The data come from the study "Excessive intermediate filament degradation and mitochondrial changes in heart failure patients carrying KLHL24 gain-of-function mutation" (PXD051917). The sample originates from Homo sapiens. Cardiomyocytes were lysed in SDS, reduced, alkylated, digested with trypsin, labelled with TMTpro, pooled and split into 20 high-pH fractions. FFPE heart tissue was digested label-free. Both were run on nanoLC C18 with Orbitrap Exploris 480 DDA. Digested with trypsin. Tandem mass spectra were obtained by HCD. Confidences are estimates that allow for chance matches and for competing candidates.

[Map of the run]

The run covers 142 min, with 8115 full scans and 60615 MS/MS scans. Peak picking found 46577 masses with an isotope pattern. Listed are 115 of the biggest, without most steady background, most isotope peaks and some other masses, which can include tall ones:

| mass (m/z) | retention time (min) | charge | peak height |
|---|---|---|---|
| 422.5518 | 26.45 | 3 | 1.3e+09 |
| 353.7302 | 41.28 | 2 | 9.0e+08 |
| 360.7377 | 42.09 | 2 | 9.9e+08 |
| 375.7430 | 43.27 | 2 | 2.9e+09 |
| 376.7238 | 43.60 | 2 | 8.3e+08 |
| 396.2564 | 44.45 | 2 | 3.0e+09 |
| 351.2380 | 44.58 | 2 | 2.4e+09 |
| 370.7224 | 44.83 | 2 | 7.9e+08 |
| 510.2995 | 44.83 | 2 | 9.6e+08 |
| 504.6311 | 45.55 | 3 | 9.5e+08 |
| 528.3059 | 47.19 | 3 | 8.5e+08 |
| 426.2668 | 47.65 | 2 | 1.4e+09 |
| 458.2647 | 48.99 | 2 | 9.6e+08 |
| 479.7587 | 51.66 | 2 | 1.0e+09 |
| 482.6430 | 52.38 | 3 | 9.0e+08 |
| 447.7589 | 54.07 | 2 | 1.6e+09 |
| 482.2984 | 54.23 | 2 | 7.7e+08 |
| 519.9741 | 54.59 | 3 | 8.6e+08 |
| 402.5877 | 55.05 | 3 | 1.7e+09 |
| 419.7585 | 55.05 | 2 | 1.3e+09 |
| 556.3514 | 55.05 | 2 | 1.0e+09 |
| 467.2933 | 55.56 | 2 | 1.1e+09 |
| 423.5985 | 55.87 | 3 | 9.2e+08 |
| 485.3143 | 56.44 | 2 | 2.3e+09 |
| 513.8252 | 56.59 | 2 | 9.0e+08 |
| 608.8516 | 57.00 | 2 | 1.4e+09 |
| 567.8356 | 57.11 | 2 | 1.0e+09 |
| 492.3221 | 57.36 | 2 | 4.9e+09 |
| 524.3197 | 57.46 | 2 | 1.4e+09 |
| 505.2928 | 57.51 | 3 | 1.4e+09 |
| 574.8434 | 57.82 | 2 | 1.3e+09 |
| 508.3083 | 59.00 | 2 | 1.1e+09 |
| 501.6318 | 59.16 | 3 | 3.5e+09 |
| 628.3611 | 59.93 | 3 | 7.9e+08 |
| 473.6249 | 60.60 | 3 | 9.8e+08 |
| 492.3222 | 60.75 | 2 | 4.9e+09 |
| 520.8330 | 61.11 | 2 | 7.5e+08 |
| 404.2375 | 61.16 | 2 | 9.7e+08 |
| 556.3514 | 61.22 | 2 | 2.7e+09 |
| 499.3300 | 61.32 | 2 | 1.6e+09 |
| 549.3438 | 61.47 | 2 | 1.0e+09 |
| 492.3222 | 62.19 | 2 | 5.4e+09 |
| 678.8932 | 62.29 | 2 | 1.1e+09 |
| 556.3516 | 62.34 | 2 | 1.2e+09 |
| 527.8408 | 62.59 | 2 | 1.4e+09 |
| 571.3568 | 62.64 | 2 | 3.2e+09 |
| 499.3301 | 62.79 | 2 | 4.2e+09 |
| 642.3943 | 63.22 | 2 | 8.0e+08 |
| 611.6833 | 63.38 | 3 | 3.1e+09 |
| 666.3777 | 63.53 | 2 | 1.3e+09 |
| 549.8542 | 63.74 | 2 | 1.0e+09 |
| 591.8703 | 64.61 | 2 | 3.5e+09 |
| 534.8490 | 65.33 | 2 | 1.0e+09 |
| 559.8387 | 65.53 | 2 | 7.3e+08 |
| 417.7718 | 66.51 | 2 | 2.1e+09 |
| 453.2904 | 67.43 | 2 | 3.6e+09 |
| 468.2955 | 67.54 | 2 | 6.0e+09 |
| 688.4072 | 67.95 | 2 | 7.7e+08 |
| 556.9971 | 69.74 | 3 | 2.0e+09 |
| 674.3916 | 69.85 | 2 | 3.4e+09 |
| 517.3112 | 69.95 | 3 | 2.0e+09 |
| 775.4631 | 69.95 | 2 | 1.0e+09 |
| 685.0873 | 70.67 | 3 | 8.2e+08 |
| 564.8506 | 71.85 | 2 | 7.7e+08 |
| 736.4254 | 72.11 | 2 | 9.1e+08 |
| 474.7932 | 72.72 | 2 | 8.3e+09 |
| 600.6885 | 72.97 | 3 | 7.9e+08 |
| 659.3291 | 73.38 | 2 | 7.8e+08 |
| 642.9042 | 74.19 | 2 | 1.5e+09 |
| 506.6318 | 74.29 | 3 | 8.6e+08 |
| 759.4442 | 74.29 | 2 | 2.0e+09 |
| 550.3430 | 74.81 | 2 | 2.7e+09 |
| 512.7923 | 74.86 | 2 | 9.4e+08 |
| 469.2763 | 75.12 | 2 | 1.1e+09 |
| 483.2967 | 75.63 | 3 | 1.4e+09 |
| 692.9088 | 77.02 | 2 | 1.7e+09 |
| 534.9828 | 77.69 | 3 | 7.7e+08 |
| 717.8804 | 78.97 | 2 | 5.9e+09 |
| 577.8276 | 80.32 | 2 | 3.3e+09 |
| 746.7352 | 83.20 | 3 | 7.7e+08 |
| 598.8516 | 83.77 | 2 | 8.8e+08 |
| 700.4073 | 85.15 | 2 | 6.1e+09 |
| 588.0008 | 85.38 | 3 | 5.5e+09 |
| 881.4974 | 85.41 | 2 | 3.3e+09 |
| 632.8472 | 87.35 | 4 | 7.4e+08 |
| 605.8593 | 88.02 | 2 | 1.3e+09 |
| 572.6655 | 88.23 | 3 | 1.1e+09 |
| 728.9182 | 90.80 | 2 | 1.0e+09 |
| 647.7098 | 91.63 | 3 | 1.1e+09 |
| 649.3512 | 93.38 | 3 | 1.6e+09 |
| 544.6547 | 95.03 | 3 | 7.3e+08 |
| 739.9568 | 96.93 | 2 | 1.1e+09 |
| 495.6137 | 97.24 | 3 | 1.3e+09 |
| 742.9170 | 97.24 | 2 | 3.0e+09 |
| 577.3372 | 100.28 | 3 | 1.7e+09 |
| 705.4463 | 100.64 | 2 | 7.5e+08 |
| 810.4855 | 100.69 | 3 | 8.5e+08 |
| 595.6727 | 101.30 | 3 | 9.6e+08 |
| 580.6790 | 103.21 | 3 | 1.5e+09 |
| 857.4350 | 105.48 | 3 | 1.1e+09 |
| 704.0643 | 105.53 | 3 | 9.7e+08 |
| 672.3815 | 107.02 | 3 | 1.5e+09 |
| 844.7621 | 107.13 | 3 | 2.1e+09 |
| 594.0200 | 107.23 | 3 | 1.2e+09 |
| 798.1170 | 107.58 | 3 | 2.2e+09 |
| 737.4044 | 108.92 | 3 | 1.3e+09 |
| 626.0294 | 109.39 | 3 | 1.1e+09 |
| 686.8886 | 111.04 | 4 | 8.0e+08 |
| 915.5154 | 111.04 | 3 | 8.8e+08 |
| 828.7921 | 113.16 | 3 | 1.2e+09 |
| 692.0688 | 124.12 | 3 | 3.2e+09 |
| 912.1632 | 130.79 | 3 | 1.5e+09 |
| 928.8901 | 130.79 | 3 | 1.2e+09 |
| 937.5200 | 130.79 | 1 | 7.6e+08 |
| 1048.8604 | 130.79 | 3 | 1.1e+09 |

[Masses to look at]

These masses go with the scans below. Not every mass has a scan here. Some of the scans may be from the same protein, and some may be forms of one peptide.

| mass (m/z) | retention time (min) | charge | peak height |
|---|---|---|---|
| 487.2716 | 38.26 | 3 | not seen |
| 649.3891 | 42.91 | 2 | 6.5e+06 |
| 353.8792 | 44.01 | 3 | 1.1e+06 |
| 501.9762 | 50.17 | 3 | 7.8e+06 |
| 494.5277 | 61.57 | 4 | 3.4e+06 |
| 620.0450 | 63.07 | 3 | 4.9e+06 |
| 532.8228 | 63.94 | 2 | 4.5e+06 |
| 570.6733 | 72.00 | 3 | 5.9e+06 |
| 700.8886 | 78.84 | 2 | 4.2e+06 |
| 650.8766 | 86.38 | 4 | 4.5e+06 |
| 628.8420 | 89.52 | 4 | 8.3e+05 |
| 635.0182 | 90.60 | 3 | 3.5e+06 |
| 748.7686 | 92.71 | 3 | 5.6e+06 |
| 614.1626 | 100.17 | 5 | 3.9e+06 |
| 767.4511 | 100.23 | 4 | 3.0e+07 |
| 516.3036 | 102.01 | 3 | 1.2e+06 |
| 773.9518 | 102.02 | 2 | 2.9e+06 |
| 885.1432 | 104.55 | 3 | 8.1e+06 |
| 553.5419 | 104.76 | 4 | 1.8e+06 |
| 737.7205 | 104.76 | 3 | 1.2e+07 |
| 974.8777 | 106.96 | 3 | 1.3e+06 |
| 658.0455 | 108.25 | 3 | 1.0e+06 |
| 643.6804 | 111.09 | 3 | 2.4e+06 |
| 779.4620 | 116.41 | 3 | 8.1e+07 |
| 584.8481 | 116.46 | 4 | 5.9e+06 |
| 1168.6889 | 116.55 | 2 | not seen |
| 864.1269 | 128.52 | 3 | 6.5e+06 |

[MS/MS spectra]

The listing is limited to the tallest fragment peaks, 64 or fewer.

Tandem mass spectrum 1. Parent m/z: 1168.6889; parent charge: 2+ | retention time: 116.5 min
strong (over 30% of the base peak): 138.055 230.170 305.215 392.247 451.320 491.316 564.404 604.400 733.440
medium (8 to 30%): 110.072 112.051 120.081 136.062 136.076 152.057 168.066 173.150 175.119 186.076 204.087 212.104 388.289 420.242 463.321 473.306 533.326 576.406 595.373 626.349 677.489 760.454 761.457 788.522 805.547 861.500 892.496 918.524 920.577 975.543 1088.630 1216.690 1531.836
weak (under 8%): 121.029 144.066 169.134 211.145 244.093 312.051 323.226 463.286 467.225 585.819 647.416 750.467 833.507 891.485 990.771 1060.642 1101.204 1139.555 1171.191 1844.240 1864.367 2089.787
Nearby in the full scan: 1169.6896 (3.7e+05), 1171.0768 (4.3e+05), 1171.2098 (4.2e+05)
Identified fragments:
ion	m/z
y1	451.320
b1	392.247
b2	491.316
b3	604.400
y2	564.404
cleaved tag	305.215
b4	733.440
b5	861.500
b7	975.543
y3	677.489
y4	805.547
a2	463.321
b8	1088.630
y4-17	788.522
b9	1216.690
b2-18	473.306
y5	920.577
b6	918.524
a3	576.406
b12	1531.836
a5	833.507
int. DQ	244.093
Peptide candidates:
* [TMTpro]-SVIEQGGIQTVDQLIK[TMTpro], probability 99%
Protein: Programmed cell death 6-interacting protein (PDCD6IP, Q8WUM4)

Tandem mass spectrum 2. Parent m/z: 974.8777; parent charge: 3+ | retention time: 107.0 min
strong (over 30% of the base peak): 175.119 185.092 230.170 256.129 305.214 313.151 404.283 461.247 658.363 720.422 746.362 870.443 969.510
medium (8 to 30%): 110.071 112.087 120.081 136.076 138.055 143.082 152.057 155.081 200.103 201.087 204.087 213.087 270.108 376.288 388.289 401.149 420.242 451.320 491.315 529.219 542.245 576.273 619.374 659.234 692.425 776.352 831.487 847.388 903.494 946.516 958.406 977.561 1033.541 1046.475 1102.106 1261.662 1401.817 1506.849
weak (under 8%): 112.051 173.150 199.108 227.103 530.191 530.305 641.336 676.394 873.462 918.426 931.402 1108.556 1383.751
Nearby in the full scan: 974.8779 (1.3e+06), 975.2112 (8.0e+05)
Identified fragments:
ion	m/z
y9	870.443
y7	658.363
y1	175.119
b1	404.283
cleaved tag	305.214
b4	720.422
y10	969.510
int. PD-28	185.092
b3	619.374
a1	376.288
y13^2	831.487
b12^2	977.561
b2	491.315
int. GAA	200.103
Imm-F	120.081
y11	1401.817
b9	1261.662
a4	692.425
int. PD	213.087
int. AA	143.082
Imm-R-17	112.087
b6	946.516
b7	1033.541
int. PESLD	542.245
y18^2	1102.106
y6	530.305
y7-17	641.336
int. PE	227.103
int. TP	199.108
Peptide candidates:
* [TMTpro]-VSQTPESLDFLK[TMTpro]VPDQGAAGVR, probability 99%
Protein: Unconventional myosin-Ie (MYO1E, Q12965)

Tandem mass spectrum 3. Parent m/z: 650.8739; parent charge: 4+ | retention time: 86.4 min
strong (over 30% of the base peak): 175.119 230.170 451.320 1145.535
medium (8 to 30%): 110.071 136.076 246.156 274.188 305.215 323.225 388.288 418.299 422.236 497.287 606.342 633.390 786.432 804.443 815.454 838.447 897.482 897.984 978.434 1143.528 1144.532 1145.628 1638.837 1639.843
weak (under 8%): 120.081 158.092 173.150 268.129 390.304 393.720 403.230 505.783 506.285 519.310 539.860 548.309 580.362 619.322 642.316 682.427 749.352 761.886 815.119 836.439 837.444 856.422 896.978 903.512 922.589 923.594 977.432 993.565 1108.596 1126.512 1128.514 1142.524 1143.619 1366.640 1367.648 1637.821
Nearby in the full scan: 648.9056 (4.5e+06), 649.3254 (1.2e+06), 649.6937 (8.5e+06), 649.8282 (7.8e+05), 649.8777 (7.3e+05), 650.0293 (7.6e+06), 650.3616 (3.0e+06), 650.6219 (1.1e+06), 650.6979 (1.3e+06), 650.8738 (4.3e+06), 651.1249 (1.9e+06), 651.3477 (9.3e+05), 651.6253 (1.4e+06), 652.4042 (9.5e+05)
Identified fragments:
ion	m/z
y1	175.119
cleaved tag	305.215
y2	246.156
y6^2	497.287
b1	418.299
y11^2	761.886
b4^2	539.860
y6	993.565
y8^2	619.322
y1-17	158.092
a1	390.304
b7^2	682.427
y7	1108.596
Peptide candidates:
* [TMTpro]-LK[TMTpro]LDGLDEDGEK[TMTpro]EAR, probability 99%
Protein: Alpha-2-macroglobulin receptor-associated protein (LRPAP1, P30533)

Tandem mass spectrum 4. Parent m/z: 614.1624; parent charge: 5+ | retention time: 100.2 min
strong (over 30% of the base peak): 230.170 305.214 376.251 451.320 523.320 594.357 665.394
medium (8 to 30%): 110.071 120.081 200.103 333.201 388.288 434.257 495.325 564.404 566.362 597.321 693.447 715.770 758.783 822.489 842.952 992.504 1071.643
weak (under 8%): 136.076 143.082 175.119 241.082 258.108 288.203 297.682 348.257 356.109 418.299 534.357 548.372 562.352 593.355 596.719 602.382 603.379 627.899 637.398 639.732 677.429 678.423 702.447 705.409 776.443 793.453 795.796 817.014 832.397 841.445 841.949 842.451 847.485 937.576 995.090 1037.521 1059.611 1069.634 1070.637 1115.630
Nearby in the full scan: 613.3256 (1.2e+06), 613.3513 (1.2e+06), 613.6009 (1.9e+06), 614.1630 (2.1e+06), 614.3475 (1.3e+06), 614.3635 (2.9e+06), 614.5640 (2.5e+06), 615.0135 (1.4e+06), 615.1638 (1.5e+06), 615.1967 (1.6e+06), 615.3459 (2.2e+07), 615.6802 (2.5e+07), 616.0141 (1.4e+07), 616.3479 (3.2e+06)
Identified fragments:
ion	m/z
b3	594.357
b2	523.320
y1	451.320
b4	665.394
b1	376.251
cleaved tag	305.214
y2	564.404
Imm-F	120.081
y4	822.489
y10^3	715.770
y3	693.447
int. AQ	200.103
a2	495.325
a3	566.362
y11^3	758.783
b5	793.453
y6^2	678.423
y9^3	677.429
y8^3	639.732
y5^2	627.899
b7	1037.521
int. EK[TMTpro]	562.352
a1	348.257
y7^3	596.719
int. K[TMTpro]T	534.357
a4	637.398
int. QE	258.108
int. AA	143.082
Peptide candidates:
* [TMTpro]-AFAAQEDLEK[TMTpro]TK[TMTpro]EELK[TMTpro], probability 99%
Protein: Radixin (RDX, P35241)

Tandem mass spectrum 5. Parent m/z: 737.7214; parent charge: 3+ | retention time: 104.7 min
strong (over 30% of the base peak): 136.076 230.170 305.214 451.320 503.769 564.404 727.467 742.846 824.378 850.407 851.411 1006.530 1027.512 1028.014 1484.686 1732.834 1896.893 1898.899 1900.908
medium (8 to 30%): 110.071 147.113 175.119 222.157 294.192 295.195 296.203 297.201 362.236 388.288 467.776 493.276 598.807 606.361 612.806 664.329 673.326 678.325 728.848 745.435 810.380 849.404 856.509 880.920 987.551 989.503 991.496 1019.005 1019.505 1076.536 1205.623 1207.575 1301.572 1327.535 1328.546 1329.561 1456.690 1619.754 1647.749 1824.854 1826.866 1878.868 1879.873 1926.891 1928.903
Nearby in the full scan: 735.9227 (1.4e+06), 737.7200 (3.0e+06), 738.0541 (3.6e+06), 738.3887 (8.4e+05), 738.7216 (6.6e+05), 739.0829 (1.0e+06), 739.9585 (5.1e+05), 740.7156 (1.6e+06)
Identified fragments:
ion	m/z
y1	451.320
b10^2	742.846
b6^2	503.769
Imm-Y	136.076
y2	564.404
b10	1484.686
b11^2	824.378
b6	1006.530
cleaved tag	305.214
y3	727.467
a10	1456.690
b2	493.276
b3	606.361
a11	1619.754
y4	856.509
b9^2	678.325
b7-17	1076.536
b11	1647.749
b4-17	745.435
b6-17	989.503
b8^2	612.806
b8-17	1207.575
y7	1205.623
b12^2	880.920
y5	987.551
b1	362.236
Peptide candidates:
* [TMTpro]-GMLREDSMMEYLK[TMTpro], probability 99%
Protein: Radixin (RDX, P35241)

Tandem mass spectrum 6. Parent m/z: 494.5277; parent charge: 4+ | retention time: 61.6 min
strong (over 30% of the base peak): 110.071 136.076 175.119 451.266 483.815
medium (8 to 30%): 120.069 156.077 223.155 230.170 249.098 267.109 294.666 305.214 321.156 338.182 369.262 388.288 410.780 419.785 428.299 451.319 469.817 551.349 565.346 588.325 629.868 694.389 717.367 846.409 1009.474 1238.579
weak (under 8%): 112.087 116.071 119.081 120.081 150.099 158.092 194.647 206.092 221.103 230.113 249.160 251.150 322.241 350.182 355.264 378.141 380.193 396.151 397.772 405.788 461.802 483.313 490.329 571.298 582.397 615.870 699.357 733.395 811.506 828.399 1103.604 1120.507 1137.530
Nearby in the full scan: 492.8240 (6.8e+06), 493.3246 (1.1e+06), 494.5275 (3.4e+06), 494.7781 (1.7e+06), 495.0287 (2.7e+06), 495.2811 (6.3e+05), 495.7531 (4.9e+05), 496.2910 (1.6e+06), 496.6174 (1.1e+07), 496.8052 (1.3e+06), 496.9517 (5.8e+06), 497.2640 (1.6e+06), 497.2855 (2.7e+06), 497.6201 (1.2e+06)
Identified fragments:
ion	m/z
Imm-H	110.071
Imm-Y	136.076
y1	175.119
y3	451.266
b3^2	483.815
y2	338.182
y4	588.325
y5	717.367
cleaved tag	305.214
b1^2	369.262
b2^2	419.785
y6	846.409
y4^2	294.666
y7	1009.474
int. HI-28	223.155
y9	1238.579
b5^2	629.868
int. EH-18	249.098
b4^2	565.346
y2-17	321.156
int. EH	267.109
b2-18^2	410.780
b6^2	694.389
int. HI	251.150
y1-17	158.092
y6-18	828.399
y5-18	699.357
Imm-R-17	112.087
int. EEH	396.151
int. EEH-18	378.141
y8-17	1120.507
int. EHI	380.193
y4-17	571.298
int. TQ	230.113
y5-18^2	350.182
y8	1137.530
Peptide candidates:
* [TMTpro]-K[TMTpro]TQYEEHIYR, probability 99%
Protein: Paired amphipathic helix protein Sin3a (SIN3A, Q96ST3)

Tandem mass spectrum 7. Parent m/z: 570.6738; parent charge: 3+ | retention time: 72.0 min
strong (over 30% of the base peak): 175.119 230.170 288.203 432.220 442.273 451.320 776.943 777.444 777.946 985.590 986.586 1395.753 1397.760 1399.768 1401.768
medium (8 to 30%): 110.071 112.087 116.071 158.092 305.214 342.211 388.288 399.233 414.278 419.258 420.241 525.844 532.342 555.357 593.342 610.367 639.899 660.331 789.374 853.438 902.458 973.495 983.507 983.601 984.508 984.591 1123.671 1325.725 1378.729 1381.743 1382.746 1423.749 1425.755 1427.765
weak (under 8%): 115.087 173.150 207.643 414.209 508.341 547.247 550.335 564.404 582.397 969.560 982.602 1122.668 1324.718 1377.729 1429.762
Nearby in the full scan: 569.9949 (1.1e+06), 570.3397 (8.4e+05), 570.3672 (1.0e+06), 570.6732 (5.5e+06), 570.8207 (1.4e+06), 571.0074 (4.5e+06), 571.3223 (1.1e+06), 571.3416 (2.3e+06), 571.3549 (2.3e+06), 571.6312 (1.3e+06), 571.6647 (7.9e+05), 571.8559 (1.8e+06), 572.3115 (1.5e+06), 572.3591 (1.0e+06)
Identified fragments:
ion	m/z
y1	175.119
y3	432.220
cleaved tag	305.214
y5	660.331
y1-17	158.092
y8	973.495
b4^2	525.844
b6^2	639.899
Imm-R-17	112.087
y7	902.458
y6	789.374
y4	547.247
y3-18	414.209
Peptide candidates:
* [TMTpro]-K[TMTpro]ALELDQER, probability 99%
Protein: Radixin (RDX, P35241)

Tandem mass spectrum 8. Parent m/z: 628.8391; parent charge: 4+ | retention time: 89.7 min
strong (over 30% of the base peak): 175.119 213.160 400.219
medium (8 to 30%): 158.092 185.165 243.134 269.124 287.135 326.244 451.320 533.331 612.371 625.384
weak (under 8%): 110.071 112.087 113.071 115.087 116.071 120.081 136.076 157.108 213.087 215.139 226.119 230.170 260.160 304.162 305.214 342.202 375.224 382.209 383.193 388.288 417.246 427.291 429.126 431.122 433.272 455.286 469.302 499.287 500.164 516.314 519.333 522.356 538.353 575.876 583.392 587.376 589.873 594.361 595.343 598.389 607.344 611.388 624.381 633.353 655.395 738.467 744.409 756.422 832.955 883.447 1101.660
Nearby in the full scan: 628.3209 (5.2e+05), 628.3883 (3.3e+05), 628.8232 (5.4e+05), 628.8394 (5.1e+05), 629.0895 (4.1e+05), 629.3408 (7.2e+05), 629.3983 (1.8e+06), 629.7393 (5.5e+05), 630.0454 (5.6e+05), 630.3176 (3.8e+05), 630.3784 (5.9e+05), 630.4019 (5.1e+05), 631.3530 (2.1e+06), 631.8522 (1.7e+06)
Identified fragments:
ion	m/z
y1	451.320
b4^2	533.331
b5^2	589.873
Imm-F	120.081
y2	598.389
cleaved tag	305.214
b3^2	469.302
b8^2	756.422
b6^2	655.395
Peptide candidates:
* [TMTpro]-K[TMTpro]AEQLMSDENC[Carbamidomethyl]FK[TMTpro], probability 90%
Protein: Paired amphipathic helix protein Sin3a (SIN3A, Q96ST3)

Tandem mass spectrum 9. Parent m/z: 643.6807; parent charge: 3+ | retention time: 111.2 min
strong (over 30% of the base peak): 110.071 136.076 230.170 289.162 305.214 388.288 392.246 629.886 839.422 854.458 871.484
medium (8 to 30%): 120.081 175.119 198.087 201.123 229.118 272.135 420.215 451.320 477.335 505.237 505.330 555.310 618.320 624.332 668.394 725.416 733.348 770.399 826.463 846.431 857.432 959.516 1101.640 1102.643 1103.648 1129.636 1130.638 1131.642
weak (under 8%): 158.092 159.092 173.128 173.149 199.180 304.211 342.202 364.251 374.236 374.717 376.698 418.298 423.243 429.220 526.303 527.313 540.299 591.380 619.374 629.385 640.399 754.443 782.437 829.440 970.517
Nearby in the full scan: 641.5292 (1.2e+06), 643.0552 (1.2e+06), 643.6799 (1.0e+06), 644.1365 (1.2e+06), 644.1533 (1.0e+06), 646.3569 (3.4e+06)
Identified fragments:
ion	m/z
cleaved tag	305.214
b1	392.246
y2	289.162
Imm-Y	136.076
b5-18	839.422
y6	733.348
b5	857.432
y5	618.320
b2	555.310
y7	846.431
y8	959.516
y1	175.119
b4	770.399
b3-18	624.332
y4	505.237
y2-17	272.135
b6	970.517
a1	364.251
a2	527.313
y1-17	158.092
int. LLD	342.202
a5	829.440
Peptide candidates:
* [TMTpro]-SYSQSILLDLTDNR, probability 99%
Protein: CD109 antigen (CD109, Q6YHK3)

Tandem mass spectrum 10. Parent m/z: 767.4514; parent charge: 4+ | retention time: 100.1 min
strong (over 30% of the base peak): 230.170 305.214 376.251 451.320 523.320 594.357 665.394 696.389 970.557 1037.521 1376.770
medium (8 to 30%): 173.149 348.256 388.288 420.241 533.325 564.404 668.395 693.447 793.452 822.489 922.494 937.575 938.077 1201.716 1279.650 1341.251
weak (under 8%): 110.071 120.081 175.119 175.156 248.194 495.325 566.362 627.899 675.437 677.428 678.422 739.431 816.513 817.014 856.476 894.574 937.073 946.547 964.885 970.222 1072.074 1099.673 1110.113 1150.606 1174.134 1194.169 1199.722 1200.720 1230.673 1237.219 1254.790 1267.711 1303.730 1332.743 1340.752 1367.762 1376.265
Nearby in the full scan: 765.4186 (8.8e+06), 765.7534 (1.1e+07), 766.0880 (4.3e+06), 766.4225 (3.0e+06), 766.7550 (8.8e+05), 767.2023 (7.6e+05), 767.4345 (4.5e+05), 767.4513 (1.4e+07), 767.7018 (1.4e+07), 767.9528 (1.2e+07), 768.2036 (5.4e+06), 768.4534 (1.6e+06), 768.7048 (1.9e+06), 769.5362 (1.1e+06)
Same neutral mass as scan 4, in a different charge state and at about the same time. The peaks in common include scan 4's b7, y1, y2, y3, y4, y5^2, y6^2 and y9^3.
Identified fragments:
ion	m/z
b1	376.251
b3	594.357
y1	451.320
cleaved tag	305.214
b7	1037.521
b2	523.320
b4	665.394
y2	564.404
y4	822.489
y3	693.447
b5	793.452
a1	348.256
b9	1279.650
b6	922.494
y6^2	678.422
y9^3	677.428
y7^2	894.574
Imm-F	120.081
b10^2	856.476
b8	1150.606
y5^2	627.899
a2	495.325
y13^2	1237.219
a3	566.362
y3-18	675.437
y5	1254.790
Peptide candidates:
* [TMTpro]-AFAAQEDLEK[TMTpro]TK[TMTpro]EELK[TMTpro], probability 99%
Protein: Radixin (RDX, P35241)

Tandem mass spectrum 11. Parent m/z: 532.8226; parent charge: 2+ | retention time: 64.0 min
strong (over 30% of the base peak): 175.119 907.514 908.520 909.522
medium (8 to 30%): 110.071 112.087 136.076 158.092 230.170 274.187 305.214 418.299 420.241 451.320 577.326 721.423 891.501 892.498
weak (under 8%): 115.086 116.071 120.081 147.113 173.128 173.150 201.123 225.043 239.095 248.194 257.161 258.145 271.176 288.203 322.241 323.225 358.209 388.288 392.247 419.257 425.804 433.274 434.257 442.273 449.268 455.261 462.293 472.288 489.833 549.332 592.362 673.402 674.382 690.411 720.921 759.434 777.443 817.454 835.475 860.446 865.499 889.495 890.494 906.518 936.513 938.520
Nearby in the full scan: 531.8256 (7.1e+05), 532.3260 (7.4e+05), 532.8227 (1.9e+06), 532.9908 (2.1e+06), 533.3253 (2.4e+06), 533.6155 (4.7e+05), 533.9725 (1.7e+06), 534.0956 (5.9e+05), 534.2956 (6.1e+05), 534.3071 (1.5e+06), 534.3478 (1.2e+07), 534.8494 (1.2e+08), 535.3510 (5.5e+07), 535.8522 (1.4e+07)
Identified fragments:
ion	m/z
y1	175.119
cleaved tag	305.214
y1-17	158.092
b3	577.326
Imm-R-17	112.087
y2-17	271.176
b1	392.247
b4	690.411
b5	777.443
y2	288.203
b5-18	759.434
y3-17	358.209
b2	449.268
a3	549.332
y6	673.402
Peptide candidates:
* [TMTpro]-SGQLSLR, probability 98%
Protein: Biotin--protein ligase (HLCS, P50747)

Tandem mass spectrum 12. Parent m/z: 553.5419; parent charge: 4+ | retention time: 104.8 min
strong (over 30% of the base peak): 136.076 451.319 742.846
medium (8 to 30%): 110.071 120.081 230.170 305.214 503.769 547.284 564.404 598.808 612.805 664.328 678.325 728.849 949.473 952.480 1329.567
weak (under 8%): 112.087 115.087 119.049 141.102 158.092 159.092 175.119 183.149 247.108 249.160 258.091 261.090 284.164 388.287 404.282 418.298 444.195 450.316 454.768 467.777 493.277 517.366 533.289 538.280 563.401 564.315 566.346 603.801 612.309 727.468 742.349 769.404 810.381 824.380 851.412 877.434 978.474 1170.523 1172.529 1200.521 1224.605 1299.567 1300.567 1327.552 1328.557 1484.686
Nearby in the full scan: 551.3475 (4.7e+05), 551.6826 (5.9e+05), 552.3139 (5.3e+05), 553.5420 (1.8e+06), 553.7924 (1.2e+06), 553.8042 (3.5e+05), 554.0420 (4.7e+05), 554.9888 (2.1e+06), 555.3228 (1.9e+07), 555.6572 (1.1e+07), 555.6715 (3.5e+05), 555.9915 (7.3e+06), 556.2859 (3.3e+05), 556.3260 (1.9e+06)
The same neutral mass as scan 5, in a different charge state and at about the same time. Shared peaks include scan 5's b8^2, b9^2, b10, b10^2, b11^2, y1, y2 and y3.
Identified fragments:
ion	m/z
Imm-Y	136.076
y1	451.319
b10^2	742.846
y2	564.404
b8^2	612.805
b6^2	503.769
b9^2	678.325
b7^2	547.284
cleaved tag	305.214
y3	727.468
b8	1224.605
b11^2	824.380
b7-18^2	538.280
Imm-R-17	112.087
int. ME	261.090
b8-18^2	603.801
b2	493.277
b10	1484.686
Peptide candidates:
* [TMTpro]-GMLREDSMMEYLK[TMTpro], probability 99%
Protein: Radixin (RDX, P35241)

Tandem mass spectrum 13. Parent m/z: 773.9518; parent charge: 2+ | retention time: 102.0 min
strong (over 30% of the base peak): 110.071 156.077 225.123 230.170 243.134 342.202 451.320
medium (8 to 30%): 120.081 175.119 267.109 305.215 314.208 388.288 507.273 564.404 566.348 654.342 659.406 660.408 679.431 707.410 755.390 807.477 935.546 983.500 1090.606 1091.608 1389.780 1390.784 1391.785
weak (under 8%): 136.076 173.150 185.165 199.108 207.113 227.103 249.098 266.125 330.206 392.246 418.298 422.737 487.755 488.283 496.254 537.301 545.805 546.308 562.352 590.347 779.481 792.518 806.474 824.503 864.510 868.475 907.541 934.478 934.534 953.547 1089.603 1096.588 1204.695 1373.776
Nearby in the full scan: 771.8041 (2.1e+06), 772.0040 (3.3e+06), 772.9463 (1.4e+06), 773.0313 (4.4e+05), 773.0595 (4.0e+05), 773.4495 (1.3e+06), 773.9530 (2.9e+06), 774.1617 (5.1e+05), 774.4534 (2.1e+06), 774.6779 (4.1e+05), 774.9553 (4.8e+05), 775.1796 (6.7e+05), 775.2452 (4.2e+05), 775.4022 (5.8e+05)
Identified fragments:
ion	m/z
y1	451.320
cleaved tag	305.215
b6	983.500
y2	564.404
Imm-F	120.081
b2	507.273
y3	679.431
b4	755.390
b3	654.342
b5	868.475
b1	392.246
b7	1096.588
y4	792.518
Peptide candidates:
* [TMTpro]-SDFTIDLK[TMTpro], probability 99%
Protein: Beta-1,3-glucosyltransferase (B3GLCT, Q6Y288)

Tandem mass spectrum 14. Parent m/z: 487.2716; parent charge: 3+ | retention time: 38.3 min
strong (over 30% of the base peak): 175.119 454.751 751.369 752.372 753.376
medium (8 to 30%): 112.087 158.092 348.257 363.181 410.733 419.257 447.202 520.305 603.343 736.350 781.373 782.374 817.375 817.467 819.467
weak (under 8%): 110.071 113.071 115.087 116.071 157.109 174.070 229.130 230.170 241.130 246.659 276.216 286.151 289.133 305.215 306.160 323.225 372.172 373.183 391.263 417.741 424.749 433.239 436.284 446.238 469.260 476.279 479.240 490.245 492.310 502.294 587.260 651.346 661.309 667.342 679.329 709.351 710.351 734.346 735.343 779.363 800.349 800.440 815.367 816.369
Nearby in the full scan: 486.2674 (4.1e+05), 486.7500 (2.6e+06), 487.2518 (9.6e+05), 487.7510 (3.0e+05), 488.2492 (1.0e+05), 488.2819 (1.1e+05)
Identified fragments: -
Peptide candidates: unidentified

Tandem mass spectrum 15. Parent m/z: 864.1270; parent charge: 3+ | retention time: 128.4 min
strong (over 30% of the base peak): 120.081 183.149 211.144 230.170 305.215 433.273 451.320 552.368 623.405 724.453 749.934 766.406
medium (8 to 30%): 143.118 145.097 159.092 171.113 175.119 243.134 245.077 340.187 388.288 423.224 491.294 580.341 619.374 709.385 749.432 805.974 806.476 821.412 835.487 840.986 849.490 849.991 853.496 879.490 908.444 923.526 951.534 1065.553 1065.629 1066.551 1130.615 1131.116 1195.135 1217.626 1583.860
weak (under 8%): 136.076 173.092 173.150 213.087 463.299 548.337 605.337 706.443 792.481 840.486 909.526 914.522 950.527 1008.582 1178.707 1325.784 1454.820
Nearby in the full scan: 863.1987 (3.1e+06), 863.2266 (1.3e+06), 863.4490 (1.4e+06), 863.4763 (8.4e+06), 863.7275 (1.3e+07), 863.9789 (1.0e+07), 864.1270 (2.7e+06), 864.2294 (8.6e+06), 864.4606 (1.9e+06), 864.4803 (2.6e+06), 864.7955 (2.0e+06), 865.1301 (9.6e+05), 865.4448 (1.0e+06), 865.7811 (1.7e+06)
Identified fragments:
ion	m/z
cleaved tag	305.215
Imm-F	120.081
y1	175.119
b4	821.412
Imm-W	159.092
b1	491.294
b5	908.444
y6	1065.629
y10	1583.860
y9	1454.820
y7	1178.707
b2	605.337
a1	463.299
y8	1325.784
Peptide candidates:
* [TMTpro]-WNTDSVEEFLSEK[TMTpro]LER, probability 90%
Protein: Selenoprotein F (SELENOF, O60613)
Probably co-isolated: [TMTpro]-QFEGLADK[TMTpro]LSFGLEDEPLETATK[TMTpro] (4+), giving y1 451.320, y2 552.368, b2 580.341, y3 623.405, b3 709.385, y4 724.453, b4 766.406, y5 853.496, b5 879.490, b6 950.527, b7 1065.553

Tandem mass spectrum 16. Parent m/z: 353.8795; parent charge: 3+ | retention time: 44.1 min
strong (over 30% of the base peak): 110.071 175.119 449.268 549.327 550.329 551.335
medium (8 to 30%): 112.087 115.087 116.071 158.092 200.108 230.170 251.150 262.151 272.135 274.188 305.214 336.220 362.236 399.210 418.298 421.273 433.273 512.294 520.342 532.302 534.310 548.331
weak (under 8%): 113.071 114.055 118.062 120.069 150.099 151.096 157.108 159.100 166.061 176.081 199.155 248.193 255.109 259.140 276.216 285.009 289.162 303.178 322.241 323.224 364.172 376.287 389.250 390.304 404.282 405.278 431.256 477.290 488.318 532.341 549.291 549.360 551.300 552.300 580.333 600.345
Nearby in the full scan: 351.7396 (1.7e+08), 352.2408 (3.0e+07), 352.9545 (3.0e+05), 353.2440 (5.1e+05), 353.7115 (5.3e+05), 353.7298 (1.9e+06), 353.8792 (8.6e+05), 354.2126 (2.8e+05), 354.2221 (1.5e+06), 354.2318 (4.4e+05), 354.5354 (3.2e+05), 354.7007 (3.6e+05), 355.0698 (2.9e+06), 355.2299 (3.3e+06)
Identified fragments:
ion	m/z
y1	175.119
Imm-H	110.071
b2	449.268
cleaved tag	305.214
y3	399.210
y1-17	158.092
Imm-R-17	112.087
y2	262.151
b1	362.236
y4	512.294
y3^2	200.108
a2	421.273
a3	520.342
b3	548.331
int. LH	251.150
b2-18	431.256
y1-18	157.108
Peptide candidates:
* [TMTpro]-GSVLHSR, probability 99%
Protein: Alpha-2-macroglobulin receptor-associated protein (LRPAP1, P30533)

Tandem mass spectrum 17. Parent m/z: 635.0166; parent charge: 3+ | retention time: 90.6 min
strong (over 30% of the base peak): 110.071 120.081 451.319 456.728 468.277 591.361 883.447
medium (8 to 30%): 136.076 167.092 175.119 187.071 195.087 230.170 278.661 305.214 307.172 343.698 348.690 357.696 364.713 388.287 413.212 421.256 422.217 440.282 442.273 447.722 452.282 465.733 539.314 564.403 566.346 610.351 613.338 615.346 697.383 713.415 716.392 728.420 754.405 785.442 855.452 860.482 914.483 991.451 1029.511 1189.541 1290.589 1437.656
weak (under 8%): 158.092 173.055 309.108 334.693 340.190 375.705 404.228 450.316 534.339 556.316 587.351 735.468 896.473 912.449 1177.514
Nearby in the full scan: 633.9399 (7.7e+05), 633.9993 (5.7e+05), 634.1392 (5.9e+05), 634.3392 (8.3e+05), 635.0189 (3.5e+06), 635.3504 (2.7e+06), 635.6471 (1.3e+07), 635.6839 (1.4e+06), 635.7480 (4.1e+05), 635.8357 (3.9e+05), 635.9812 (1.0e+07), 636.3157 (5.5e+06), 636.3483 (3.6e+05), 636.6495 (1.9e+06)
Identified fragments:
ion	m/z
y1	451.319
Imm-F	120.081
Imm-H	110.071
b7-18^2	456.728
b5-18^2	348.690
y2	566.346
cleaved tag	305.214
b7^2	465.733
y3	713.415
b6^2	422.217
b4^2	307.172
b1	442.273
b5^2	357.696
b3^2	278.661
b6-18^2	413.212
y4	860.482
b4	613.338
b7-18	912.449
b3	556.316
Peptide candidates:
* [TMTpro]-HGGGTESLFFDK[TMTpro], probability 90%
Protein: Paired amphipathic helix protein Sin3a (SIN3A, Q96ST3)

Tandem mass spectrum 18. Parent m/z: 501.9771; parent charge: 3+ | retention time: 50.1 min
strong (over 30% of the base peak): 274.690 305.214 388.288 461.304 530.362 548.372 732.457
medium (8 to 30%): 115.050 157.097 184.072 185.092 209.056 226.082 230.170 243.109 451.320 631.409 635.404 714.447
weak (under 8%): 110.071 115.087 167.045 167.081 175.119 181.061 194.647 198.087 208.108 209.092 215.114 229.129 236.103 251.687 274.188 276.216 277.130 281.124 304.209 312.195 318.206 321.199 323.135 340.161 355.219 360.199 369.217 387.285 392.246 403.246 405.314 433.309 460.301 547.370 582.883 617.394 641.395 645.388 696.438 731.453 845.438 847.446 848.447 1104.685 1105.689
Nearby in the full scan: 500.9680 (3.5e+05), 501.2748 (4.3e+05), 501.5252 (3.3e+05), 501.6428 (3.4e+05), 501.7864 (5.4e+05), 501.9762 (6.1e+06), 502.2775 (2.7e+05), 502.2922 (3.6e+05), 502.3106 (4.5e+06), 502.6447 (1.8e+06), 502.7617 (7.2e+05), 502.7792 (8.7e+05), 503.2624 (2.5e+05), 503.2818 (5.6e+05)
Identified fragments:
ion	m/z
y2	548.372
cleaved tag	305.214
y4	732.457
y2-18	530.362
y2^2	274.690
b2-17	226.082
y1	451.320
b2	243.109
y3	635.404
y6^2	631.409
y4-18	714.447
y5^2	582.883
y3^2	318.206
y3-18	617.394
b3	340.161
a2	215.114
y1-18	433.309
b3-17	323.135
Peptide candidates:
* NQPK[TMTpro]PSPK[TMTpro], probability 99%
Protein: Alpha-2-macroglobulin receptor-associated protein (LRPAP1, P30533)

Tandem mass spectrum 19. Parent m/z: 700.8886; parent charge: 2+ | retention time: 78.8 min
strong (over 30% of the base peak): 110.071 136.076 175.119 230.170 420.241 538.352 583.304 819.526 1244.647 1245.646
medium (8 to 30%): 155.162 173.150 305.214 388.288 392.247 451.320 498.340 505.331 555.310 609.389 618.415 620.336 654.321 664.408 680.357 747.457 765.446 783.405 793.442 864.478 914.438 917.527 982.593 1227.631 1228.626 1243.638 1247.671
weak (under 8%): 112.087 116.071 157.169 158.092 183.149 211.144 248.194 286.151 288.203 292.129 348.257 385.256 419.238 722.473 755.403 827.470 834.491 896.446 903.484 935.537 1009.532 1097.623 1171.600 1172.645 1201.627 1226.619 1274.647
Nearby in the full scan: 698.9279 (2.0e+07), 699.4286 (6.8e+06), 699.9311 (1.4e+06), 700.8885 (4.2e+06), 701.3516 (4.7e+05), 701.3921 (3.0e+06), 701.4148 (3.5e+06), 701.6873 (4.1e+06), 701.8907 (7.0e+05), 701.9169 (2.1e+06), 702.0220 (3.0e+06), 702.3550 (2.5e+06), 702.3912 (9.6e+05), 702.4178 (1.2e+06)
Identified fragments:
ion	m/z
y1	175.119
Imm-Y	136.076
cleaved tag	305.214
y5	654.321
b2	505.331
b3	618.415
b1	392.247
b4	747.457
b6-18	917.527
y1-17	158.092
y2-17	286.151
Imm-R-17	112.087
y8	1009.532
b5	834.491
y7	896.446
b6	935.537
Peptide candidates:
* [TMTpro]-SLLESTYQR, probability 99%
Protein: Paired amphipathic helix protein Sin3a (SIN3A, Q96ST3)
Probably co-isolated: [TMTpro]-DYPLASK[TMTpro] (2+), giving y1 451.320, y2 538.352, b2 583.304, y3 609.389, b3 680.357, y4 722.473, b4 793.442, y5 819.526, b5 864.478, y6 982.593

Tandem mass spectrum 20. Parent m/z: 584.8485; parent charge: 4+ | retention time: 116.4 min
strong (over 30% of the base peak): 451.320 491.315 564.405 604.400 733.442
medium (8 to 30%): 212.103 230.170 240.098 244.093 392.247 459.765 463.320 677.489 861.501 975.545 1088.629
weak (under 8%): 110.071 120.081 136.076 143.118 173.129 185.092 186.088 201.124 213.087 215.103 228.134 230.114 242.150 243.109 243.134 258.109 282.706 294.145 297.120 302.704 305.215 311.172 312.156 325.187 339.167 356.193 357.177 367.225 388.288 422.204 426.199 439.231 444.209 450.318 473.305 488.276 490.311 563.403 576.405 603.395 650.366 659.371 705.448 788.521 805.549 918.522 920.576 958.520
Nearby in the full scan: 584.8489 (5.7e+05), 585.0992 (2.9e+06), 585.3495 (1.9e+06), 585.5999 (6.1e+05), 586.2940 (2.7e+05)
Same neutral mass as scan 1, at another charge and at about the same time. The peaks in common include that scan's b6, b7, b8, y1, y2, y3, y4 and y5.
Identified fragments:
ion	m/z
y1	451.320
b2	491.315
y2	564.405
b3	604.400
b4	733.442
b7	975.545
b1	392.247
int. QT-18	212.103
int. DQ	244.093
y3	677.489
b8	1088.629
int. EQ-18	240.098
a2	463.320
b5	861.501
int. QT	230.114
cleaved tag	305.215
b2-18	473.305
y5	920.576
a3	576.405
b6	918.522
int. TV-28	173.129
int. TV	201.124
int. IQ	242.150
b7-17	958.520
y2^2	282.706
int. QTVD	444.209
a4	705.448
y4-17	788.521
int. QGG	243.109
int. QG	186.088
int. DQL	357.177
int. EQ	258.109
int. QGGI	356.193
int. VD	215.103
int. IE	243.134
int. GGI	228.134
y4	805.549
Peptide candidates:
* [TMTpro]-SVIEQGGIQTVDQLIK[TMTpro], probability 99%
Protein: Programmed cell death 6-interacting protein (PDCD6IP, Q8WUM4)

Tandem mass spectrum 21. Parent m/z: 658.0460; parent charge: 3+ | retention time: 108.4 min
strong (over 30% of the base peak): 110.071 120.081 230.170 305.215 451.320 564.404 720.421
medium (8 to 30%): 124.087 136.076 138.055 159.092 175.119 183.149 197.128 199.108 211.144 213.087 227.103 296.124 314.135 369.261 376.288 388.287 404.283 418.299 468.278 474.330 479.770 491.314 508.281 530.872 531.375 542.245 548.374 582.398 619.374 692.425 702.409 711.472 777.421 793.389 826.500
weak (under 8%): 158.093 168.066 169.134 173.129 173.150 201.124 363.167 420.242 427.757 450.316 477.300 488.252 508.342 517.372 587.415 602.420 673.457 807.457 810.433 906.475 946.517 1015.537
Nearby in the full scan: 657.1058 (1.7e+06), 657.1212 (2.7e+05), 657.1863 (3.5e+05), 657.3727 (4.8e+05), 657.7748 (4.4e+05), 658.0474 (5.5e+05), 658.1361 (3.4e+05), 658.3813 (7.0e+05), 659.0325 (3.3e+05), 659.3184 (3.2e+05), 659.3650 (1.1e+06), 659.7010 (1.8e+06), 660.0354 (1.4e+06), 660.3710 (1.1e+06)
Against scan 2, the neutral mass is about 950.50 Da lighter. Recurring here: that scan's b1, b2, b3, b4 and b6. Shifted by that mass: that scan's y11 to 451.320 (y1 here).
Identified fragments:
ion	m/z
y1	451.320
Imm-F	120.081
b4	720.421
y2	564.404
cleaved tag	305.215
b1	404.283
b3	619.374
int. PES-18	296.124
int. PES	314.135
y3	711.472
b2	491.314
int. PESLD	542.245
b4-18	702.409
a4	692.425
y4	826.500
a1	376.288
b7-18	1015.537
b6	946.517
Peptide candidates:
* [TMTpro]-VSQTPESLDFLK[TMTpro], probability 99%
Protein: Unconventional myosin-Ie (MYO1E, Q12965)

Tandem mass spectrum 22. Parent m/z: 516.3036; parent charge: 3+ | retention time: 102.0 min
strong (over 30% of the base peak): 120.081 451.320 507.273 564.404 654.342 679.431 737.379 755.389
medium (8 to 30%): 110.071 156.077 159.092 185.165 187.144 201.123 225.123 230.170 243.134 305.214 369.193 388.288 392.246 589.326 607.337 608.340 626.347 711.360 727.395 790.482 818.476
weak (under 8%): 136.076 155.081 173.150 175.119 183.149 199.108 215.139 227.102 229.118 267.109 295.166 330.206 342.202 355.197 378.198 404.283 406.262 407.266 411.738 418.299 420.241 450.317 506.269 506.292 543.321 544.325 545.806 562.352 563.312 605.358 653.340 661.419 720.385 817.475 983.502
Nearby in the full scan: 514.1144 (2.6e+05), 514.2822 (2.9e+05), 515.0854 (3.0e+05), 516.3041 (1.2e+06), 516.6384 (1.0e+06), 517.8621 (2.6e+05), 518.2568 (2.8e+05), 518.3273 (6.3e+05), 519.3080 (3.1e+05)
The same neutral mass as scan 13, in a different charge state and at about the same time. The peaks in common include that scan's b1, b2, b3, b4, b6, y1, y2 and y3.
Identified fragments:
ion	m/z
y1	451.320
b2	507.273
Imm-F	120.081
b3	654.342
b4	755.389
b4-18	737.379
y3	679.431
y2	564.404
int. ID-28	201.123
cleaved tag	305.214
a3	626.347
int. TI-28	187.144
a4	727.395
b1	392.246
int. ID	229.118
b6	983.502
y3-18	661.419
int. TI	215.139
int. IDL	342.202
Peptide candidates:
* [TMTpro]-SDFTIDLK[TMTpro], probability 99%
Protein: Beta-1,3-glucosyltransferase (B3GLCT, Q6Y288)

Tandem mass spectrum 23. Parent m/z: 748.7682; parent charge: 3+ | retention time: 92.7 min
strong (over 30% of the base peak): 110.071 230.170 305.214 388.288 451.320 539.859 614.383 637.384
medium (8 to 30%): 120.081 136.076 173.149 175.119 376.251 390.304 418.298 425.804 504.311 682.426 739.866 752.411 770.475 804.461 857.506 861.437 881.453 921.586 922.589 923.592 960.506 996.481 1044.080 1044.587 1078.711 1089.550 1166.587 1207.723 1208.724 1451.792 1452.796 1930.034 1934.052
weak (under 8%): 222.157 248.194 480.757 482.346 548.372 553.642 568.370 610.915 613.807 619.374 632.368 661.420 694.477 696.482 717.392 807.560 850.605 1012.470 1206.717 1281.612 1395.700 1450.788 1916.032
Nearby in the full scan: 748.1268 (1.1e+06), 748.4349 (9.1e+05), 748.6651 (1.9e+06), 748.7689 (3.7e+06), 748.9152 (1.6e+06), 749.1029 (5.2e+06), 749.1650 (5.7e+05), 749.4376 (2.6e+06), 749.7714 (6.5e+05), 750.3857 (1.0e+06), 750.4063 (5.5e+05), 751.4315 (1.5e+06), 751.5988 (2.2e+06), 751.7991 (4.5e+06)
Relative to scan 3, this peptide measures about 356.18 Da lighter. Recurring here: that scan's b1, b4^2 and b7^2. Shifted by that mass: that scan's y6 to 637.384 (y3 here), y7 to 752.411 (y4 here).
Identified fragments:
ion	m/z
cleaved tag	305.214
y1	451.320
y3	637.384
b4^2	539.859
y8	1166.587
b1	418.298
y5	881.453
y4	752.411
y6	996.481
a1	390.304
b7^2	682.426
b4	1078.711
b9^2	804.461
b2^2	425.804
b5^2	568.370
y9	1281.612
int. K[TMTpro]LD	661.420
b2	850.605
y3-18	619.374
b3^2	482.346
Peptide candidates:
* [TMTpro]-LK[TMTpro]LDGLDEDGEK[TMTpro], probability 99%
Protein: Alpha-2-macroglobulin receptor-associated protein (LRPAP1, P30533)

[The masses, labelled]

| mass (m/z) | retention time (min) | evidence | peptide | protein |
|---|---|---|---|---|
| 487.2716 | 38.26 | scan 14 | no label | - |
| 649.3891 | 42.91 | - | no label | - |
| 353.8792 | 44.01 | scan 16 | [TMTpro]-GSVLHSR | LRPAP1 |
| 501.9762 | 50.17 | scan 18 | NQPK[TMTpro]PSPK[TMTpro] | LRPAP1 |
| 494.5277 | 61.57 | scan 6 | [TMTpro]-K[TMTpro]TQYEEHIYR | SIN3A |
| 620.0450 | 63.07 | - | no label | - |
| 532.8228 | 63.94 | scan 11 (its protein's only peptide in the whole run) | [TMTpro]-SGQLSLR | HLCS (rests on one peptide) |
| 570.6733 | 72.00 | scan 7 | [TMTpro]-K[TMTpro]ALELDQER | RDX |
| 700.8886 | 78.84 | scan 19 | [TMTpro]-SLLESTYQR | SIN3A |
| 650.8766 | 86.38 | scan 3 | [TMTpro]-LK[TMTpro]LDGLDEDGEK[TMTpro]EAR | LRPAP1 |
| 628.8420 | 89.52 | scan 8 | [TMTpro]-K[TMTpro]AEQLMSDENC[Carbamidomethyl]FK[TMTpro] | SIN3A |
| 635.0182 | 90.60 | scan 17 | [TMTpro]-HGGGTESLFFDK[TMTpro] | SIN3A |
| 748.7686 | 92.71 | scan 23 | [TMTpro]-LK[TMTpro]LDGLDEDGEK[TMTpro] | LRPAP1 |
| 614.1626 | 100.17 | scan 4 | [TMTpro]-AFAAQEDLEK[TMTpro]TK[TMTpro]EELK[TMTpro] | RDX |
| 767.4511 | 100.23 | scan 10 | [TMTpro]-AFAAQEDLEK[TMTpro]TK[TMTpro]EELK[TMTpro] | RDX |
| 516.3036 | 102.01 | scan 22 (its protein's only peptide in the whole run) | [TMTpro]-SDFTIDLK[TMTpro] | B3GLCT (rests on one peptide) |
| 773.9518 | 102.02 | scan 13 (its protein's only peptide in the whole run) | [TMTpro]-SDFTIDLK[TMTpro] | B3GLCT (rests on one peptide) |
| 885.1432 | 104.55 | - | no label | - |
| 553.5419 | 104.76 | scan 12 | [TMTpro]-GMLREDSMMEYLK[TMTpro] | RDX |
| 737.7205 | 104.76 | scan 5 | [TMTpro]-GMLREDSMMEYLK[TMTpro] | RDX |
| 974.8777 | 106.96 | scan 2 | [TMTpro]-VSQTPESLDFLK[TMTpro]VPDQGAAGVR | MYO1E |
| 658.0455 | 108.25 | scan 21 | [TMTpro]-VSQTPESLDFLK[TMTpro] | MYO1E |
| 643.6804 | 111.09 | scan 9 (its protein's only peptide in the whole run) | [TMTpro]-SYSQSILLDLTDNR | CD109 (rests on one peptide) |
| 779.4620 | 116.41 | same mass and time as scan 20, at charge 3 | [TMTpro]-SVIEQGGIQTVDQLIK[TMTpro] | PDCD6IP |
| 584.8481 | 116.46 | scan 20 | [TMTpro]-SVIEQGGIQTVDQLIK[TMTpro] | PDCD6IP |
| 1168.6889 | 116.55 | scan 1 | [TMTpro]-SVIEQGGIQTVDQLIK[TMTpro] | PDCD6IP |
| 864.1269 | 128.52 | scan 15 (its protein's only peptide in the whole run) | [TMTpro]-WNTDSVEEFLSEK[TMTpro]LER | SELENOF (rests on one peptide) |

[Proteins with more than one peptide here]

- Scans 2 and 21: 2 peptides of Unconventional myosin-Ie (MYO1E, Q12965). These scans cover residues 1008-1029 of its 1108 residues.
- Scans 3, 16, 18 and 23: 4 peptides of Alpha-2-macroglobulin receptor-associated protein (LRPAP1, P30533). These scans cover residues 40-47, 96-110 and 214-220 of its 357 residues.
- Scans 4, 5, 7, 10 and 12: 3 peptides of Radixin (RDX, P35241). These scans cover residues 181-193, 371-379 and 449-464 of its 583 residues.
- Scans 6, 8, 17 and 19: 4 peptides of Paired amphipathic helix protein Sin3a (SIN3A, Q96ST3). These scans cover residues 458-469, 602-611 and 1044-1065 of its 1273 residues.